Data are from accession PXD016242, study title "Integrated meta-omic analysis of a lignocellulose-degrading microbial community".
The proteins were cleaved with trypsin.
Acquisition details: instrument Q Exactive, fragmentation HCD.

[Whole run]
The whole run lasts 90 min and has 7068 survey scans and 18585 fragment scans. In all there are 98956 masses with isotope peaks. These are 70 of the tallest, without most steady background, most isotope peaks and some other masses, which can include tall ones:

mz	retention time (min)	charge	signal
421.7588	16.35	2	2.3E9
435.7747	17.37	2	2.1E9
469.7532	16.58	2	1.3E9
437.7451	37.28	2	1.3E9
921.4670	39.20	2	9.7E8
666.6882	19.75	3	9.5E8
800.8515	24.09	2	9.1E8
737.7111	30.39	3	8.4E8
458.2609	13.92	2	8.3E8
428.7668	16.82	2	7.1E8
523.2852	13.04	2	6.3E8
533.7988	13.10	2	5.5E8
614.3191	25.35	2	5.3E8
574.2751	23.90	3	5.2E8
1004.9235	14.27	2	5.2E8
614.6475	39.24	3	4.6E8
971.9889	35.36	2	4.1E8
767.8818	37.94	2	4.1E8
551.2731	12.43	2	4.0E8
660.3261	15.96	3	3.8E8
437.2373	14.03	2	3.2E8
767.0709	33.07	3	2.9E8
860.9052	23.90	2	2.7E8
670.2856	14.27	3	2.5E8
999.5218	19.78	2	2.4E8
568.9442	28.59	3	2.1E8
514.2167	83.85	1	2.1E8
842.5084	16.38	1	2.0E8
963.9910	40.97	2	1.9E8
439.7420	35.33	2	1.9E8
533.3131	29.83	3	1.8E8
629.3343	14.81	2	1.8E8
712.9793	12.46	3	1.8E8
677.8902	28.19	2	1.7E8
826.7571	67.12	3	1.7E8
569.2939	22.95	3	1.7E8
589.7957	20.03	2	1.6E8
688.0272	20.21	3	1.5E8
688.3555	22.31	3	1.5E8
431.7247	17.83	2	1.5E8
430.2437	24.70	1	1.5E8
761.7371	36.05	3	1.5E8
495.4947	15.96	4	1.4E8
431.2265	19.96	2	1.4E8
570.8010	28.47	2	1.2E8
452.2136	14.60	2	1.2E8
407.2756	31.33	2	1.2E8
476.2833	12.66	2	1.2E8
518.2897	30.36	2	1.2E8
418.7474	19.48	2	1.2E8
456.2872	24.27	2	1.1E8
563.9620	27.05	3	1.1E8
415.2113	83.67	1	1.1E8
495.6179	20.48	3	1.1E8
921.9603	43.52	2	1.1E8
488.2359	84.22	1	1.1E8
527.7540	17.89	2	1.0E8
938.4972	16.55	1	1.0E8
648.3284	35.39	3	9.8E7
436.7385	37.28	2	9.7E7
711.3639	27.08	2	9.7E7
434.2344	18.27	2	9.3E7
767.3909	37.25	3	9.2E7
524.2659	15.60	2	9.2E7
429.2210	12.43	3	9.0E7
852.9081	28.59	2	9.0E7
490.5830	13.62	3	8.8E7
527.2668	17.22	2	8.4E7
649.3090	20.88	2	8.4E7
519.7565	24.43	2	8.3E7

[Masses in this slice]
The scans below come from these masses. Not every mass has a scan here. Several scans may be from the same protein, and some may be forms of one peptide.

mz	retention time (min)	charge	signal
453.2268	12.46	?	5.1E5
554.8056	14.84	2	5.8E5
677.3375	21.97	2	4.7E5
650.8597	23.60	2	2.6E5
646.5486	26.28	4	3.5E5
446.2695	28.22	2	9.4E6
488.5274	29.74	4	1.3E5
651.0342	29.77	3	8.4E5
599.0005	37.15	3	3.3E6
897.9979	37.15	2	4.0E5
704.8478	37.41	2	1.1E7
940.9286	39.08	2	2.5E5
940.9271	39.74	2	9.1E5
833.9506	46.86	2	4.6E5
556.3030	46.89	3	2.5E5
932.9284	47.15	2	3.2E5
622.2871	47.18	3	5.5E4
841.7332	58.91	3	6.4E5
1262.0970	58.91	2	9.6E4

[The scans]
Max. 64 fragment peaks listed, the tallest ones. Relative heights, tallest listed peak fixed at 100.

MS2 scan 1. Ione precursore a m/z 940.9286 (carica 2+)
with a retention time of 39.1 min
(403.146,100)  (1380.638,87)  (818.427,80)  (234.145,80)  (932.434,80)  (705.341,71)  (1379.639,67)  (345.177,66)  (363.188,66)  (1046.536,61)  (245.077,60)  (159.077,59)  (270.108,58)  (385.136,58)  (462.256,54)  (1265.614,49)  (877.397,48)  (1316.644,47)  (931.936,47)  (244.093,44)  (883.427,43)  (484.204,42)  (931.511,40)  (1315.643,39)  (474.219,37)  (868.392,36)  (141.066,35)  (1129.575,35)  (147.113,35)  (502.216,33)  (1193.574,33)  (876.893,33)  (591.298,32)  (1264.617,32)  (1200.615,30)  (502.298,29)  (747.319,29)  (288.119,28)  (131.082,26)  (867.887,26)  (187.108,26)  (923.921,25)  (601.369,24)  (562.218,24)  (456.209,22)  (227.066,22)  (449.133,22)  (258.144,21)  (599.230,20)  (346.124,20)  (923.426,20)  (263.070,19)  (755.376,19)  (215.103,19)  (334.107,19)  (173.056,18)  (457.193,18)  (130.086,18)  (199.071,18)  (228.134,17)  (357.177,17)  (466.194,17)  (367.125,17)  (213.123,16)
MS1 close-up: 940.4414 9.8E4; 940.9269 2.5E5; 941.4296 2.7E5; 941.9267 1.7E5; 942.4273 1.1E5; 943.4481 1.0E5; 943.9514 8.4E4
Annotation: 147.113 y1 | 234.145 y2 | 363.188 y3 | 462.256 y4 | 591.298 y5 | 705.341 y6 | 818.427 y7 | 931.511 y8 | 1046.536 y9 | 1193.574 y10 | 1264.617 y11 | 1379.639 y12 | 159.077 b2 | 288.119 b3 | 403.146 b4 | 502.216 b5 | 130.086 y1-NH3 | 345.177 y3-H2O | 1129.575 y10-CH4SO | 1200.615 y11-CH4SO | 1315.643 y12-CH4SO | 141.066 b2-H2O | 270.108 b3-H2O | 385.136 b4-H2O | 484.204 b5-H2O | 599.230 b6-H2O | 131.082 a2 | 474.219 a5 | 187.108 internal DV-CO | 215.103 internal DV | 227.066 internal ED-H2O | 228.134 internal LN | 244.093 internal NE | 245.077 internal ED | 263.070 internal M[+15.9949]D | 334.107 internal DAM[+15.9949] | 346.124 internal TED | 357.177 internal LNE | 449.133 internal DAM[+15.9949]D | 1265.614 y11 isotope | 1316.644 y12-CH4SO isotope | 1380.638 y12 isotope
Candidate: GTEDVDAM[+15.9949]DILNEVESK (almost certain, 99%)

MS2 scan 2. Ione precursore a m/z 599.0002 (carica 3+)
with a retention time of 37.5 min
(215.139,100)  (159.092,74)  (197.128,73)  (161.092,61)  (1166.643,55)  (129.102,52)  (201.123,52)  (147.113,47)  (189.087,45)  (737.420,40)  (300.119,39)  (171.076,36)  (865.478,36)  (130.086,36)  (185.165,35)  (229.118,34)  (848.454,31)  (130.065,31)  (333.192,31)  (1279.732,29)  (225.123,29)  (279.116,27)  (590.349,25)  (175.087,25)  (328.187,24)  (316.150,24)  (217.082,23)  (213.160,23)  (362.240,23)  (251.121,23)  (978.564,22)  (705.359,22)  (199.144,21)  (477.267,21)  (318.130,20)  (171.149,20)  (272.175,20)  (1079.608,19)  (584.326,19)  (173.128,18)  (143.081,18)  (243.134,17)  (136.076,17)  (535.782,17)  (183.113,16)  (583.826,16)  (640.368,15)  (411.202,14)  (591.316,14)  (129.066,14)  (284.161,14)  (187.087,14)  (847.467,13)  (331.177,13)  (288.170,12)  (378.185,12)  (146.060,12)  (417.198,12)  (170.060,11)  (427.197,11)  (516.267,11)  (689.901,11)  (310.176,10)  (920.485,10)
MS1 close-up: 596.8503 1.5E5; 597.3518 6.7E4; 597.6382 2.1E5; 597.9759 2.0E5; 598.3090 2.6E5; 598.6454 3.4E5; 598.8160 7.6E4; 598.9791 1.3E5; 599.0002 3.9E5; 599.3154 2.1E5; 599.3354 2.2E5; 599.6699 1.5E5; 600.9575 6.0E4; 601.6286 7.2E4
Annotation: 147.113 y1 | 362.240 y3 | 477.267 y4 | 590.349 y5 | 737.420 y6 | 865.478 y7 | 978.564 y8 | 1079.608 y9 | 1166.643 y10 | 583.826 y10²⁺ | 1279.732 y11 | 640.368 y11²⁺ | 689.901 y12²⁺ | 847.467 y15²⁺ | 189.087 b2 | 318.130 b3 | 417.198 b4 | 516.267 b5 | 129.102 y1-H2O | 130.086 y1-NH3 | 848.454 y7-NH3 | 171.076 b2-H2O | 300.119 b3-H2O | 161.092 a2 | 310.176 internal EVV-H2O | 316.150 internal SEV | 328.187 internal EVV | 584.326 y10²⁺ isotope
Candidate: TSEVVLSTIQFLDSKK (almost certain, 99%)

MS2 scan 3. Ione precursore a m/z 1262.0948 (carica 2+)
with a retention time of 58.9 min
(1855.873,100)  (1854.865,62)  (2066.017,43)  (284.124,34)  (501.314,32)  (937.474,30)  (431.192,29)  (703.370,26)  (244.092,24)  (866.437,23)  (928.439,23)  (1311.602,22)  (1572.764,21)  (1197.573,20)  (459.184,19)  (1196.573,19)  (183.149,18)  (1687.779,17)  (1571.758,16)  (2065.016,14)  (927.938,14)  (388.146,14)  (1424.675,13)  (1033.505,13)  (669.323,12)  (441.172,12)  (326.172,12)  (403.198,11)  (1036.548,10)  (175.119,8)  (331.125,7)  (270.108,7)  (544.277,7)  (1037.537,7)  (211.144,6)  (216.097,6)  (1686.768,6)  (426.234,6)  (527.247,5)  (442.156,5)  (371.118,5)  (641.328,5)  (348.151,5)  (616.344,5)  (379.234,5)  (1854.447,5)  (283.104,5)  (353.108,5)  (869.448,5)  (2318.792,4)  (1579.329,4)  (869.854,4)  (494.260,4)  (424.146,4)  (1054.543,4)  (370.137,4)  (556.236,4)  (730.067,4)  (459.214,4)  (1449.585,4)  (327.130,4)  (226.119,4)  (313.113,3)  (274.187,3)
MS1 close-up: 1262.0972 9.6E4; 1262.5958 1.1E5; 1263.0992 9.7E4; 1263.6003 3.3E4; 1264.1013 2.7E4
Annotation: 175.119 y1 | 274.187 y2 | 501.314 y4 | 616.344 y5 | 703.370 y6 | 866.437 y7 | 937.474 y8 | 1036.548 y9 | 1196.573 y10 | 1311.602 y11 | 1424.675 y12 | 1571.758 y13 | 1686.768 y14 | 1854.865 y16 | 927.938 y16²⁺ | 2065.016 y18 | 244.092 b2 | 331.125 b3 | 388.146 b4 | 459.184 b5 | 556.236 b6 | 669.323 b7 | 313.113 b3-H2O | 370.137 b4-H2O | 371.118 b4-NH3 | 441.172 b5-H2O | 442.156 b5-NH3 | 216.097 a2 | 641.328 a7 | 183.149 internal PL-CO | 211.144 internal PL | 226.119 internal GAP | 284.124 internal PAD | 379.234 internal APLP | 431.192 internal PADF | 494.260 internal PLPAD | 544.277 internal PADFI | 928.439 y16²⁺ isotope | 1197.573 y10 isotope | 1572.764 y13 isotope | 1855.873 y16 isotope
Candidate: DQSGAPLPADFIDC[+57.0215]VAYSDNLVR (almost certain, 99%)

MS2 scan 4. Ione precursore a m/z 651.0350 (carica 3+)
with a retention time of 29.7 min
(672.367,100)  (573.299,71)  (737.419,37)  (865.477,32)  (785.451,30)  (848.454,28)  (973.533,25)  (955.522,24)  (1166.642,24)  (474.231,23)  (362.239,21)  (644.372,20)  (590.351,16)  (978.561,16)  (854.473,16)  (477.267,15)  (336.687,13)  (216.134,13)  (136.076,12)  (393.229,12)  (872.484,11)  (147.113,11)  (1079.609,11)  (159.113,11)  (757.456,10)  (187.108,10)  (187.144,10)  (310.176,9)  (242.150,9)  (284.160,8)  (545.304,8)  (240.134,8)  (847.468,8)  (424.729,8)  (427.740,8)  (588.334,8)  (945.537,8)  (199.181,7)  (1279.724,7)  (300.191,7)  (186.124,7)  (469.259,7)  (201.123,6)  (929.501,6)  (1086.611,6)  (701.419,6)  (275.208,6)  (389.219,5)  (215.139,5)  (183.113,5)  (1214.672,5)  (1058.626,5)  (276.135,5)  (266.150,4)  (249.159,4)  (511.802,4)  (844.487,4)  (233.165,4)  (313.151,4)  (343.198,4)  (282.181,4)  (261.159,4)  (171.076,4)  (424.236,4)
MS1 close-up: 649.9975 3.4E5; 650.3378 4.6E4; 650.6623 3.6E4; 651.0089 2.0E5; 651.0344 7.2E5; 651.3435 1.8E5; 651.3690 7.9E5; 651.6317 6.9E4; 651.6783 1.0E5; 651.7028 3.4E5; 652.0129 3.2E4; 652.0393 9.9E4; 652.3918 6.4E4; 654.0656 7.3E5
Against scan 2, this peptide measures about 156.10 Da heavier. Recurring here: scan 2's y5, y6, y7, y8, y9, y10, y11 and y15²⁺. Moved by the same mass: scan 2's b3 to 474.231 (b4 here), b4 to 573.299 (b5 here), b5 to 672.367 (b6 here).
Annotation: 147.113 y1 | 275.208 y2 | 362.239 y3 | 477.267 y4 | 590.351 y5 | 737.419 y6 | 865.477 y7 | 978.561 y8 | 1079.609 y9 | 1166.642 y10 | 1279.724 y11 | 847.468 y15²⁺ | 474.231 b4 | 573.299 b5 | 672.367 b6 | 336.687 b6²⁺ | 785.451 b7 | 393.229 b7²⁺ | 872.484 b8 | 973.533 b9 | 1086.611 b10 | 1214.672 b11 | 848.454 y7-NH3 | 424.236 y7-H2O²⁺ | 424.729 y7-NH3²⁺ | 854.473 b8-H2O | 427.740 b8-H2O²⁺ | 955.522 b9-H2O | 545.304 a5 | 644.372 a6 | 757.456 a7 | 844.487 a8 | 945.537 a9 | 1058.626 a10 | 183.113 internal LS-H2O | 187.144 internal TI-CO | 201.123 internal LS | 215.139 internal TI | 216.134 internal SK | 233.165 internal FL-CO | 242.150 internal IQ | 261.159 internal FL | 276.135 internal QF | 282.181 internal VLS-H2O | 300.191 internal VLS | 343.198 internal TIQ | 389.219 internal IQF
Candidate: RTSEVVLSTIQFLDSKK (almost certain, 99%)

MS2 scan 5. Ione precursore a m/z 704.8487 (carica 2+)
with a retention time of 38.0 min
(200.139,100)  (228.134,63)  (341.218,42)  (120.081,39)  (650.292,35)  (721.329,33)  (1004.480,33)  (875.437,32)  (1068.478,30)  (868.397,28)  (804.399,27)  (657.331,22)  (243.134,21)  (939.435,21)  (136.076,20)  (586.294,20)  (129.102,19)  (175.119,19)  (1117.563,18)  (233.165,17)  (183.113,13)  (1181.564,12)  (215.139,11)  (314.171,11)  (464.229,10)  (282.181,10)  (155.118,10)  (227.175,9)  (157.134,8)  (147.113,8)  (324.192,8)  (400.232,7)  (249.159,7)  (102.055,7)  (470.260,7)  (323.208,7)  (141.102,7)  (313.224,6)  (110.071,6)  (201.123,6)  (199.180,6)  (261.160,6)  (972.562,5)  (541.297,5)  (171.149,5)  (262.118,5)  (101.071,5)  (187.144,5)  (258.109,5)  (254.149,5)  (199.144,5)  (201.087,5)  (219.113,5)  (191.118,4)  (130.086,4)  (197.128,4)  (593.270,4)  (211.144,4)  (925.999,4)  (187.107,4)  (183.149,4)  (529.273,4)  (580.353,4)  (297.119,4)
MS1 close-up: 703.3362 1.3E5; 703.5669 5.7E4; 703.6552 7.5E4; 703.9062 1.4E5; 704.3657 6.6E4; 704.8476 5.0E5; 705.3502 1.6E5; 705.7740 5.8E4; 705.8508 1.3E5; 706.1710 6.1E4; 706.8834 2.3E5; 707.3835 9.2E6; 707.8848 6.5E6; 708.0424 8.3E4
Annotation: 175.119 y1 | 464.229 y4 | 593.270 y5 | 650.292 y6 | 721.329 y7 | 868.397 y8 | 939.435 y9 | 1068.478 y10 | 1181.564 y11 | 228.134 b2 | 341.218 b3 | 470.260 b4 | 541.297 b5 | 323.208 b3-H2O | 324.192 b3-NH3 | 200.139 a2 | 313.224 a3 | 191.118 internal AF-CO | 199.180 internal LL-CO | 201.087 internal EA | 215.139 internal LE-CO | 219.113 internal AF | 227.175 internal LL | 243.134 internal LE | 258.109 internal AGE | 314.171 internal LEA | 102.055 imm(E) | 120.081 imm(F)
Candidate: NLLEAFAGESMAR (almost certain, 99%)

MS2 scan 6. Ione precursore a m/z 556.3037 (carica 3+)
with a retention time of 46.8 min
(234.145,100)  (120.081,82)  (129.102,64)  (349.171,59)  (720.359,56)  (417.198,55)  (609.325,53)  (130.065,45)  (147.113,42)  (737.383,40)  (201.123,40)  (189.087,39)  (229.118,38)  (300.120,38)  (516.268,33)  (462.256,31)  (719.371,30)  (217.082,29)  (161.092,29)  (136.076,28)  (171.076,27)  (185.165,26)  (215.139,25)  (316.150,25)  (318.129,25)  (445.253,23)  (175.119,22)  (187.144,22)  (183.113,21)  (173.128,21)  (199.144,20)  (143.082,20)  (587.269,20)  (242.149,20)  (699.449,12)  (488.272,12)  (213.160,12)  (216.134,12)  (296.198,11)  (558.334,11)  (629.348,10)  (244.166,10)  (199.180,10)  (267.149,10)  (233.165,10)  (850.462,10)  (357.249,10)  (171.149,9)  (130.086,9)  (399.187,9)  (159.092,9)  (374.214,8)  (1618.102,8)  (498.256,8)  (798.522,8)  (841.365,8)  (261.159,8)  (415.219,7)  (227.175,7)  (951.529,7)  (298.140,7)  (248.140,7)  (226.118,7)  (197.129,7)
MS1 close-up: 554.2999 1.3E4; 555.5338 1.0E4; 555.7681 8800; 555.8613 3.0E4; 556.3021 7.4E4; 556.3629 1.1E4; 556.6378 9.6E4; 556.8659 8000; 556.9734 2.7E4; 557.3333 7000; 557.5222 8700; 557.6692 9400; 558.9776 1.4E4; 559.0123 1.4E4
Relative to scan 2, the neutral mass is about 128.09 Da lighter. The peaks in common include scan 2's b2, b3, b4, b5 and y1. Shifted by that mass: scan 2's y3 to 234.145 (y2 here), y4 to 349.171 (y3 here), y5 to 462.256 (y4 here), y6 to 609.325 (y5 here), y7 to 737.383 (y6 here).
Annotation: 147.113 y1 | 234.145 y2 | 349.171 y3 | 462.256 y4 | 609.325 y5 | 737.383 y6 | 850.462 y7 | 189.087 b2 | 318.129 b3 | 417.198 b4 | 516.268 b5 | 629.348 b6 | 129.102 y1-H2O | 130.086 y1-NH3 | 216.134 y2-H2O | 719.371 y6-H2O | 720.359 y6-NH3 | 171.076 b2-H2O | 300.120 b3-H2O | 399.187 b4-H2O | 498.256 b5-H2O | 161.092 a2 | 488.272 a5 | 171.149 internal VV-CO | 173.128 internal LS-CO | 183.113 internal LS-H2O | 185.165 internal VL-CO | 187.144 internal TI-CO | 197.129 internal TI-H2O | 199.144 internal VV | 201.123 internal LS | 213.160 internal VL | 215.139 internal TI | 217.082 internal SE | 229.118 internal EV | 233.165 internal FL-CO | 242.149 internal IQ | 261.159 internal FL | 298.140 internal SEV-H2O | 316.150 internal SEV | 415.219 internal SEVV | 120.081 imm(F)
Candidate: TSEVVLSTIQFLDSK (almost certain, 99%)

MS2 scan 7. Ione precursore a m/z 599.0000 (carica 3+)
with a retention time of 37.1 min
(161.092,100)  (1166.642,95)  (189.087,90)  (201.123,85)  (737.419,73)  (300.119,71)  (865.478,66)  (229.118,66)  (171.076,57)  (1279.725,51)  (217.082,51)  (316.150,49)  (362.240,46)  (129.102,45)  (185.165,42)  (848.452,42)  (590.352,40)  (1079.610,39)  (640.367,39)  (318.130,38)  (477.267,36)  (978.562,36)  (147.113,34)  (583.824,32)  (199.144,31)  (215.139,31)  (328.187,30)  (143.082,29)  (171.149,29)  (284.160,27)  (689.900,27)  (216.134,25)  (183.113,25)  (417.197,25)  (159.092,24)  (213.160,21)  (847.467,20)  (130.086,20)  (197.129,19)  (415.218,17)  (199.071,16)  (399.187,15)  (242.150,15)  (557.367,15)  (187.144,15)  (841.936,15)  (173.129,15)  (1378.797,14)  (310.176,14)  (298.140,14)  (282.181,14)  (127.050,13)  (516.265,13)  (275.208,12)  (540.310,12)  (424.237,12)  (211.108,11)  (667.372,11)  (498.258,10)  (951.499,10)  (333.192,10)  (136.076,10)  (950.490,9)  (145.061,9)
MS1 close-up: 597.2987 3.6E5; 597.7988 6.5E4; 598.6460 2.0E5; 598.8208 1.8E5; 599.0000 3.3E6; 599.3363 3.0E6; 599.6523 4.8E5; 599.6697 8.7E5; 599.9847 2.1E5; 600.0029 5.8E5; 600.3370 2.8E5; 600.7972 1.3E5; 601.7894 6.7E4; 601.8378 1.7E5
The same precursor as scan 2 and at about the same time. The peaks in common include scan 2's y8, y9, y10, y10²⁺, y11, y11²⁺, y12²⁺ and y15²⁺.
Annotation: 147.113 y1 | 275.208 y2 | 362.240 y3 | 477.267 y4 | 590.352 y5 | 737.419 y6 | 865.478 y7 | 978.562 y8 | 1079.610 y9 | 540.310 y9²⁺ | 1166.642 y10 | 583.824 y10²⁺ | 1279.725 y11 | 640.367 y11²⁺ | 1378.797 y12 | 689.900 y12²⁺ | 847.467 y15²⁺ | 189.087 b2 | 318.130 b3 | 417.197 b4 | 516.265 b5 | 129.102 y1-H2O | 130.086 y1-NH3 | 848.452 y7-NH3 | 424.237 y7-H2O²⁺ | 171.076 b2-H2O | 300.119 b3-H2O | 399.187 b4-H2O | 498.258 b5-H2O | 161.092 a2 | 171.149 internal VV-CO | 173.129 internal LS-CO | 183.113 internal LS-H2O | 185.165 internal VL-CO | 187.144 internal TI-CO | 197.129 internal TI-H2O | 199.071 internal SE-H2O | 199.144 internal VV | 201.123 internal LS | 211.108 internal EV-H2O | 213.160 internal VL | 215.139 internal TI | 216.134 internal SK | 217.082 internal SE | 229.118 internal EV | 242.150 internal IQ | 298.140 internal SEV-H2O | 310.176 internal EVV-H2O | 316.150 internal SEV | 328.187 internal EVV | 415.218 internal SEVV
Candidate: TSEVVLSTIQFLDSKK (almost certain, 99%)

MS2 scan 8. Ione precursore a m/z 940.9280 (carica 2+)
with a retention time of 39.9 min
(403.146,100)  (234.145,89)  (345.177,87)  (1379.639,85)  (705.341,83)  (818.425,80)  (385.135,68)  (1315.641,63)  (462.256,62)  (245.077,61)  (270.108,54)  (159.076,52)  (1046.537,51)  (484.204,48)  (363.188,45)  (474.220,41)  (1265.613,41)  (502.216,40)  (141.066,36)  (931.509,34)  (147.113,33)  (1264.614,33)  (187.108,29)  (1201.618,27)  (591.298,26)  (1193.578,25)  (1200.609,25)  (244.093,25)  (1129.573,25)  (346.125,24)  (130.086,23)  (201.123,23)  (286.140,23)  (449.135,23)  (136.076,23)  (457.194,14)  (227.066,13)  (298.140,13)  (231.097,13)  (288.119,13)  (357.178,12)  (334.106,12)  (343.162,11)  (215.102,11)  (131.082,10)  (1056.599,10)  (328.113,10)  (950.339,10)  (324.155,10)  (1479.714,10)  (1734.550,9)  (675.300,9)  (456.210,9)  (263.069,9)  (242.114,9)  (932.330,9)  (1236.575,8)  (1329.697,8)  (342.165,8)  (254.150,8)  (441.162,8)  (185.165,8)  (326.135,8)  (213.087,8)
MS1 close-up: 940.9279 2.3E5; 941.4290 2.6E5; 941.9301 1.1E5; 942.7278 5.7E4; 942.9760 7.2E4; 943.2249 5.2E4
Same precursor as scan 1. Shared peaks include that scan's y5, y6, y7, y8, y9, y10, y11 and y12.
Annotation: 147.113 y1 | 234.145 y2 | 363.188 y3 | 462.256 y4 | 591.298 y5 | 705.341 y6 | 818.425 y7 | 931.509 y8 | 1046.537 y9 | 1193.578 y10 | 1264.614 y11 | 1379.639 y12 | 159.076 b2 | 288.119 b3 | 403.146 b4 | 502.216 b5 | 950.339 b9 | 130.086 y1-NH3 | 345.177 y3-H2O | 1129.573 y10-CH4SO | 1200.609 y11-CH4SO | 1315.641 y12-CH4SO | 141.066 b2-H2O | 270.108 b3-H2O | 385.135 b4-H2O | 484.204 b5-H2O | 932.330 b9-H2O | 131.082 a2 | 474.220 a5 | 187.108 internal DV-CO | 213.087 internal TE-H2O | 215.102 internal DV | 227.066 internal ED-H2O | 231.097 internal TE | 244.093 internal NE | 245.077 internal ED | 263.069 internal M[+15.9949]D | 286.140 internal VDA | 328.113 internal TED-H2O | 334.106 internal DAM[+15.9949] | 343.162 internal NEV | 346.125 internal TED | 357.178 internal LNE | 449.135 internal DAM[+15.9949]D | 1201.618 y11-CH4SO isotope | 1265.613 y11 isotope
Candidate: GTEDVDAM[+15.9949]DILNEVESK (almost certain, 99%)

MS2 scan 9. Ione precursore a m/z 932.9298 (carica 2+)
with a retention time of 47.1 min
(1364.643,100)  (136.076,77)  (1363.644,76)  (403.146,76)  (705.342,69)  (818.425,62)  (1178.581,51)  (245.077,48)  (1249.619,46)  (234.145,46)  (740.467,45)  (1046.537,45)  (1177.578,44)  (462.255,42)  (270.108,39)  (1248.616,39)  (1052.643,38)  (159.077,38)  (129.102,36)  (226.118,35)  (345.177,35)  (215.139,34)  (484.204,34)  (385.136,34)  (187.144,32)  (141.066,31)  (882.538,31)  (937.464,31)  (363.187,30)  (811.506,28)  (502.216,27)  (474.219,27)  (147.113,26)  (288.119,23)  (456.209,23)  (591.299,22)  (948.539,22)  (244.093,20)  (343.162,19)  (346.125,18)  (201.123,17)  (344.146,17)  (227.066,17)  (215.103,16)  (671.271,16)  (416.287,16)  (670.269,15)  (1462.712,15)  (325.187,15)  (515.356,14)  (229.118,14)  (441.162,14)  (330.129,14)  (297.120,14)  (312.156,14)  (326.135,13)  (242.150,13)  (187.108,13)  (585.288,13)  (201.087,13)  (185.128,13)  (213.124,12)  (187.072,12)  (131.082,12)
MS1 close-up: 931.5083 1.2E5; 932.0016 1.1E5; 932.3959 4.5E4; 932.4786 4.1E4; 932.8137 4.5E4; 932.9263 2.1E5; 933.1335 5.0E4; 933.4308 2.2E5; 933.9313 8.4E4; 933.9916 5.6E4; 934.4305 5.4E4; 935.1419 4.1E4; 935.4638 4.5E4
Compared with scan 8, this peptide measures about 16.00 Da lighter. The peaks in common include scan 8's y1, y2, y3, y4, y5, y6, y7 and y9. Shifted by that mass: that scan's y10 to 1177.578, y11 to 1248.616, y12 to 1363.644.
Annotation: 147.113 y1 | 234.145 y2 | 363.187 y3 | 462.255 y4 | 591.299 y5 | 705.342 y6 | 818.425 y7 | 1046.537 y9 | 1177.578 y10 | 1248.616 y11 | 1363.644 y12 | 1462.712 y13 | 159.077 b2 | 288.119 b3 | 403.146 b4 | 502.216 b5 | 129.102 y1-H2O | 345.177 y3-H2O | 141.066 b2-H2O | 270.108 b3-H2O | 385.136 b4-H2O | 484.204 b5-H2O | 670.269 b7-H2O | 131.082 a2 | 474.219 a5 | 187.072 internal DA | 187.108 internal DV-CO | 201.123 internal DI-CO | 215.103 internal DV | 227.066 internal ED-H2O | 229.118 internal DI | 244.093 internal NE | 245.077 internal ED | 326.135 internal EDV-H2O | 330.129 internal DVD | 343.162 internal NEV | 344.146 internal EDV | 346.125 internal TED | 1178.581 y10 isotope | 1249.619 y11 isotope | 1364.643 y12 isotope
Candidate: GTEDVDAMDILNEVESK (almost certain, 99%)

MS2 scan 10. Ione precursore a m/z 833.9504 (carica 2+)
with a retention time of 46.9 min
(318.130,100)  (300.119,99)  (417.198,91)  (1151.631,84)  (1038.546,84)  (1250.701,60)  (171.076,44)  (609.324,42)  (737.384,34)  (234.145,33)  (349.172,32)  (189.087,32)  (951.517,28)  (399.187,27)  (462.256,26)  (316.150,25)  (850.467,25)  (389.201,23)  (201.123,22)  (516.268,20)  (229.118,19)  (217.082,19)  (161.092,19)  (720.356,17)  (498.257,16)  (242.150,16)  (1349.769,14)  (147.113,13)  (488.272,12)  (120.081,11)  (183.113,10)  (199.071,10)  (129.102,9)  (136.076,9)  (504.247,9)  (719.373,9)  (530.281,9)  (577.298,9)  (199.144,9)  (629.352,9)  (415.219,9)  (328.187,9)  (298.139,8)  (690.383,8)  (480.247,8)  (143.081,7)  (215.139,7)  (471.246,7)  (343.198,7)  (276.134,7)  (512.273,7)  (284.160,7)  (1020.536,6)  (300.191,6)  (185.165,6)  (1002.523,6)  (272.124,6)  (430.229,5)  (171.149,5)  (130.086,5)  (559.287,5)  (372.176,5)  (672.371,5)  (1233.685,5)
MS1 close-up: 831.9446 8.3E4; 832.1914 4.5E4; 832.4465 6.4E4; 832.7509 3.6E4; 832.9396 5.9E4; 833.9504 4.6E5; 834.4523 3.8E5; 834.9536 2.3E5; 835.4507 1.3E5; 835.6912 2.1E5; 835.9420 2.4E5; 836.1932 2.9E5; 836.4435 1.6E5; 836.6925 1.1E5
The same neutral mass as scan 6, at another charge and at about the same time. Recurring here: that scan's b6, y1, y2, y3, y4, y5, y6 and y7.
Annotation: 147.113 y1 | 234.145 y2 | 349.172 y3 | 462.256 y4 | 609.324 y5 | 737.384 y6 | 850.467 y7 | 951.517 y8 | 1038.546 y9 | 1151.631 y10 | 1250.701 y11 | 1349.769 y12 | 189.087 b2 | 318.130 b3 | 417.198 b4 | 516.268 b5 | 629.352 b6 | 129.102 y1-H2O | 130.086 y1-NH3 | 719.373 y6-H2O | 720.356 y6-NH3 | 1020.536 y9-H2O | 171.076 b2-H2O | 300.119 b3-H2O | 399.187 b4-H2O | 498.257 b5-H2O | 161.092 a2 | 389.201 a4 | 488.272 a5 | 171.149 internal VV-CO | 183.113 internal LS-H2O | 199.071 internal SE-H2O | 199.144 internal VV | 201.123 internal LS | 215.139 internal TI | 217.082 internal SE | 229.118 internal EV | 242.150 internal IQ | 276.134 internal QF | 298.139 internal SEV-H2O | 300.191 internal VLS | 316.150 internal SEV | 328.187 internal EVV | 343.198 internal TIQ | 415.219 internal SEVV | 430.229 internal STIQ | 504.247 internal QFLD | 120.081 imm(F)
Candidate: TSEVVLSTIQFLDSK (almost certain, 99%)

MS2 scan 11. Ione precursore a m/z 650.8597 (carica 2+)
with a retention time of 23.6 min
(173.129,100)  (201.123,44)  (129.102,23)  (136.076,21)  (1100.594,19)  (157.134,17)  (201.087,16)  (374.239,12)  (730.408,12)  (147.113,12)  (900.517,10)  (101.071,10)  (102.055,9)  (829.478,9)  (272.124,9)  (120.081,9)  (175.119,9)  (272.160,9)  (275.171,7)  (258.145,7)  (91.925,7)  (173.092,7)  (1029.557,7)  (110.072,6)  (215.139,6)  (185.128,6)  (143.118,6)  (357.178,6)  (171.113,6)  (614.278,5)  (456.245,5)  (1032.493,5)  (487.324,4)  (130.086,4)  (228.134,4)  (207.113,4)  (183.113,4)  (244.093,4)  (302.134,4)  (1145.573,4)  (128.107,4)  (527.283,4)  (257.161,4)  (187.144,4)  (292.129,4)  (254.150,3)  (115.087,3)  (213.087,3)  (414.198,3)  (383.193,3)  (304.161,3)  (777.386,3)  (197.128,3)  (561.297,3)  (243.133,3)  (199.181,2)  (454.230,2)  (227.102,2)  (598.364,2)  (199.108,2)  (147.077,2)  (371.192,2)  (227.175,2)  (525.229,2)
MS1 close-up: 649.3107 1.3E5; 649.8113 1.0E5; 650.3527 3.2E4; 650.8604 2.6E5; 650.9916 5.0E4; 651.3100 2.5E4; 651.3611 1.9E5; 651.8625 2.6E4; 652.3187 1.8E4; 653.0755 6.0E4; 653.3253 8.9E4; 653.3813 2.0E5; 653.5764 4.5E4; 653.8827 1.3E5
Annotation: 147.113 y1 | 275.171 y2 | 374.239 y3 | 487.324 y4 | 730.408 y6 | 829.478 y7 | 900.517 y8 | 1029.557 y9 | 1100.594 y10 | 201.123 b2 | 272.160 b3 | 129.102 y1-H2O | 130.086 y1-NH3 | 257.161 y2-H2O | 258.145 y2-NH3 | 183.113 b2-H2O | 254.150 b3-H2O | 383.193 b4-H2O | 454.230 b5-H2O | 173.129 a2 | 143.118 internal VA-CO | 171.113 internal VA | 173.092 internal AE-CO | 201.087 internal AE | 215.139 internal EI-CO | 228.134 internal VQ | 243.133 internal EI | 244.093 internal NE | 272.124 internal AEA | 357.178 internal NEI | 371.192 internal VAEA | 414.198 internal EAVN | 456.245 internal VNEI | 101.071 imm(Q) | 102.055 imm(E)
Candidate: TVAEAVNEIVQK (almost certain, 99%)

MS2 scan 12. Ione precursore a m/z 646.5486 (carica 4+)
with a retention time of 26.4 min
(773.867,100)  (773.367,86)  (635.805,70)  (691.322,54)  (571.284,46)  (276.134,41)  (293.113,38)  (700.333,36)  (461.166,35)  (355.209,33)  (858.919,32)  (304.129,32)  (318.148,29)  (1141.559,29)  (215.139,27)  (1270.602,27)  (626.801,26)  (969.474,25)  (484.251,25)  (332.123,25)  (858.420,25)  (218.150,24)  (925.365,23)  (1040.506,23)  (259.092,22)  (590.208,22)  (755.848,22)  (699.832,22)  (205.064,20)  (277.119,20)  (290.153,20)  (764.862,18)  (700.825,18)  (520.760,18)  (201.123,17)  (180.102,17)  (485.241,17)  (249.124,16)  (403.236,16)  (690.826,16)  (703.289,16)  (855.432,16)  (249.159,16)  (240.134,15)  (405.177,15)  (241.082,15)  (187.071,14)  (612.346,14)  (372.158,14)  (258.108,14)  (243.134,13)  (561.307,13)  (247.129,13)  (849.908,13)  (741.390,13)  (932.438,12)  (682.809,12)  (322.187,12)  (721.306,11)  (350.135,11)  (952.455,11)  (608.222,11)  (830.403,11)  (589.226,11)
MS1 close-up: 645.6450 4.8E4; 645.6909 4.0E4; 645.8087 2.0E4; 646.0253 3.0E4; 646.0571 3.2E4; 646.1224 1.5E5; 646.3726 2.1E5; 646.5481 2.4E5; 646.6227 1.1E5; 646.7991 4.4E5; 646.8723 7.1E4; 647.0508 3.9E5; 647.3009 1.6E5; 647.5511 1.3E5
Annotation: none
Candidate: not identified

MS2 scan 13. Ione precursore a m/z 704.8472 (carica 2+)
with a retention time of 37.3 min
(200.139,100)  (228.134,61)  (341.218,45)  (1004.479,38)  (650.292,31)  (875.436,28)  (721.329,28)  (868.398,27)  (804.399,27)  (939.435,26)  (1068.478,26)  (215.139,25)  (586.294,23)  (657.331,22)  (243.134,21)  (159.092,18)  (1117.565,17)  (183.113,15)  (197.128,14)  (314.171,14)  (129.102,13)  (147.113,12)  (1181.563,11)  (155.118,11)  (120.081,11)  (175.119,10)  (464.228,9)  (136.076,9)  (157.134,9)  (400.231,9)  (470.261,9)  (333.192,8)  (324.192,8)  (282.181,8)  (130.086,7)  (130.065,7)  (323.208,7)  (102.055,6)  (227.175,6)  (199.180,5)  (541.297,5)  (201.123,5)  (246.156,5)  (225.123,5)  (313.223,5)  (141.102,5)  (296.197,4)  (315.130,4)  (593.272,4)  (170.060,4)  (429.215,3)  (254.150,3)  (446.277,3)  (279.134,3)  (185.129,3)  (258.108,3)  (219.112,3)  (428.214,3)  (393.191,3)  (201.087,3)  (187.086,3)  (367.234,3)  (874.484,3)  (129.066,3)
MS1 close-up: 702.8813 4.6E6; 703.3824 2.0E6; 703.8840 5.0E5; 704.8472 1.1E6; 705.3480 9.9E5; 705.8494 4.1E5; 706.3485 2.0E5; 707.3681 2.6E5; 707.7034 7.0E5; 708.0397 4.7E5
Same precursor as scan 5. Shared peaks include that scan's y4, y5, y6, y7, y8, y9, y10 and y11.
Annotation: 175.119 y1 | 246.156 y2 | 464.228 y4 | 593.272 y5 | 650.292 y6 | 721.329 y7 | 868.398 y8 | 939.435 y9 | 1068.478 y10 | 1181.563 y11 | 228.134 b2 | 341.218 b3 | 470.261 b4 | 541.297 b5 | 323.208 b3-H2O | 324.192 b3-NH3 | 200.139 a2 | 313.223 a3 | 129.066 internal AG | 199.180 internal LL-CO | 201.087 internal EA | 215.139 internal LE-CO | 219.112 internal AF | 225.123 internal LE-H2O | 227.175 internal LL | 243.134 internal LE | 258.108 internal AGE | 314.171 internal LEA | 102.055 imm(E) | 120.081 imm(F)
Candidate: NLLEAFAGESMAR (almost certain, 99%)

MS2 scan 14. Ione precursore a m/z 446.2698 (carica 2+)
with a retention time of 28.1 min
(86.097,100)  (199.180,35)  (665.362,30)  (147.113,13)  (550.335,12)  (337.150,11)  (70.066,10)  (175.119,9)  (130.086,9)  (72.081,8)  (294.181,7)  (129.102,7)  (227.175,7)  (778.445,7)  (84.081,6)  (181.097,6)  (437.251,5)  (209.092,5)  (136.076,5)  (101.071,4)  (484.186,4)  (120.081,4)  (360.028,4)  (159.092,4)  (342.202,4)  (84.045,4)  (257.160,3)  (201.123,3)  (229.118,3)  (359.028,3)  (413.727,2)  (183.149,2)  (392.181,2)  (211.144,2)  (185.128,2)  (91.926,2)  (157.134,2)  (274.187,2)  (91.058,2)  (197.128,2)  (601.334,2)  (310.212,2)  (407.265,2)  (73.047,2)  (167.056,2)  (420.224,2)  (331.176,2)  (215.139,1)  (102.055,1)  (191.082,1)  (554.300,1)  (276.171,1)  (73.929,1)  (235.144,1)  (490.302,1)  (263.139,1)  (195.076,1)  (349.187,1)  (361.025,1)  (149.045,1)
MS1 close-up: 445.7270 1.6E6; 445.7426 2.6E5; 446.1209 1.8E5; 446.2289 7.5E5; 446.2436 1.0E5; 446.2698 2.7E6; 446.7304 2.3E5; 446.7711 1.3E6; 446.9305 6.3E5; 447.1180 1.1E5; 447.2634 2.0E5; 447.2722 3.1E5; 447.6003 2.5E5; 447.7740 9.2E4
Annotation: 175.119 y1 | 274.187 y2 | 437.251 y3 | 550.335 y4 | 665.362 y5 | 778.445 y6 | 227.175 b2 | 342.202 b3 | 257.160 y2-NH3 | 420.224 y3-NH3 | 199.180 a2 | 201.123 internal LD-CO | 229.118 internal LD | 235.144 internal YV-CO | 263.139 internal YV | 392.181 internal DLY | 72.081 imm(V) | 86.097 imm(L/I) | 136.076 imm(Y)
Candidate: LLDLYVR (highly likely, 90%)

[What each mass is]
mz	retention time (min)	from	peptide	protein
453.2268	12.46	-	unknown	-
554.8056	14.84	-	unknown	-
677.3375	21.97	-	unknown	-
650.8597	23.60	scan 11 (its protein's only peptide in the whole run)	TVAEAVNEIVQK	rsgI6 (rests on one peptide)
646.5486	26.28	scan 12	unknown	-
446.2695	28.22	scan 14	LLDLYVR	ssb
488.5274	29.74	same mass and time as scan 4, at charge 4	RTSEVVLSTIQFLDSKK	ssb
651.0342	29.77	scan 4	RTSEVVLSTIQFLDSKK	ssb
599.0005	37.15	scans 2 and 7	TSEVVLSTIQFLDSKK	ssb
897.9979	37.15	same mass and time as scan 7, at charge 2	TSEVVLSTIQFLDSKK	ssb
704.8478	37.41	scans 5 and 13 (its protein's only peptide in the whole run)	NLLEAFAGESMAR	rbr (rests on one peptide)
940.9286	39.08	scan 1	GTEDVDAM[+15.9949]DILNEVESK	ssb
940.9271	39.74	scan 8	GTEDVDAM[+15.9949]DILNEVESK	ssb
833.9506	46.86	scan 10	TSEVVLSTIQFLDSK	ssb
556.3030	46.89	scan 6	TSEVVLSTIQFLDSK	ssb
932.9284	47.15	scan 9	GTEDVDAMDILNEVESK	ssb
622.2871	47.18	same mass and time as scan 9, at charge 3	GTEDVDAMDILNEVESK	ssb
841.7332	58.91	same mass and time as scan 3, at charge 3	DQSGAPLPADFIDC[+57.0215]VAYSDNLVR	ssb
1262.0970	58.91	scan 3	DQSGAPLPADFIDC[+57.0215]VAYSDNLVR	ssb

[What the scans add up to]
- Scans 1, 2, 3, 4, 6, 7, 8, 9, 10 and 14: 6 peptides of Single-stranded DNA-binding protein (ssb, B5Y875, Coprothermobacter proteolyticus). These scans cover residues 39-68, 93-109 and 126-142 of its 162 residues.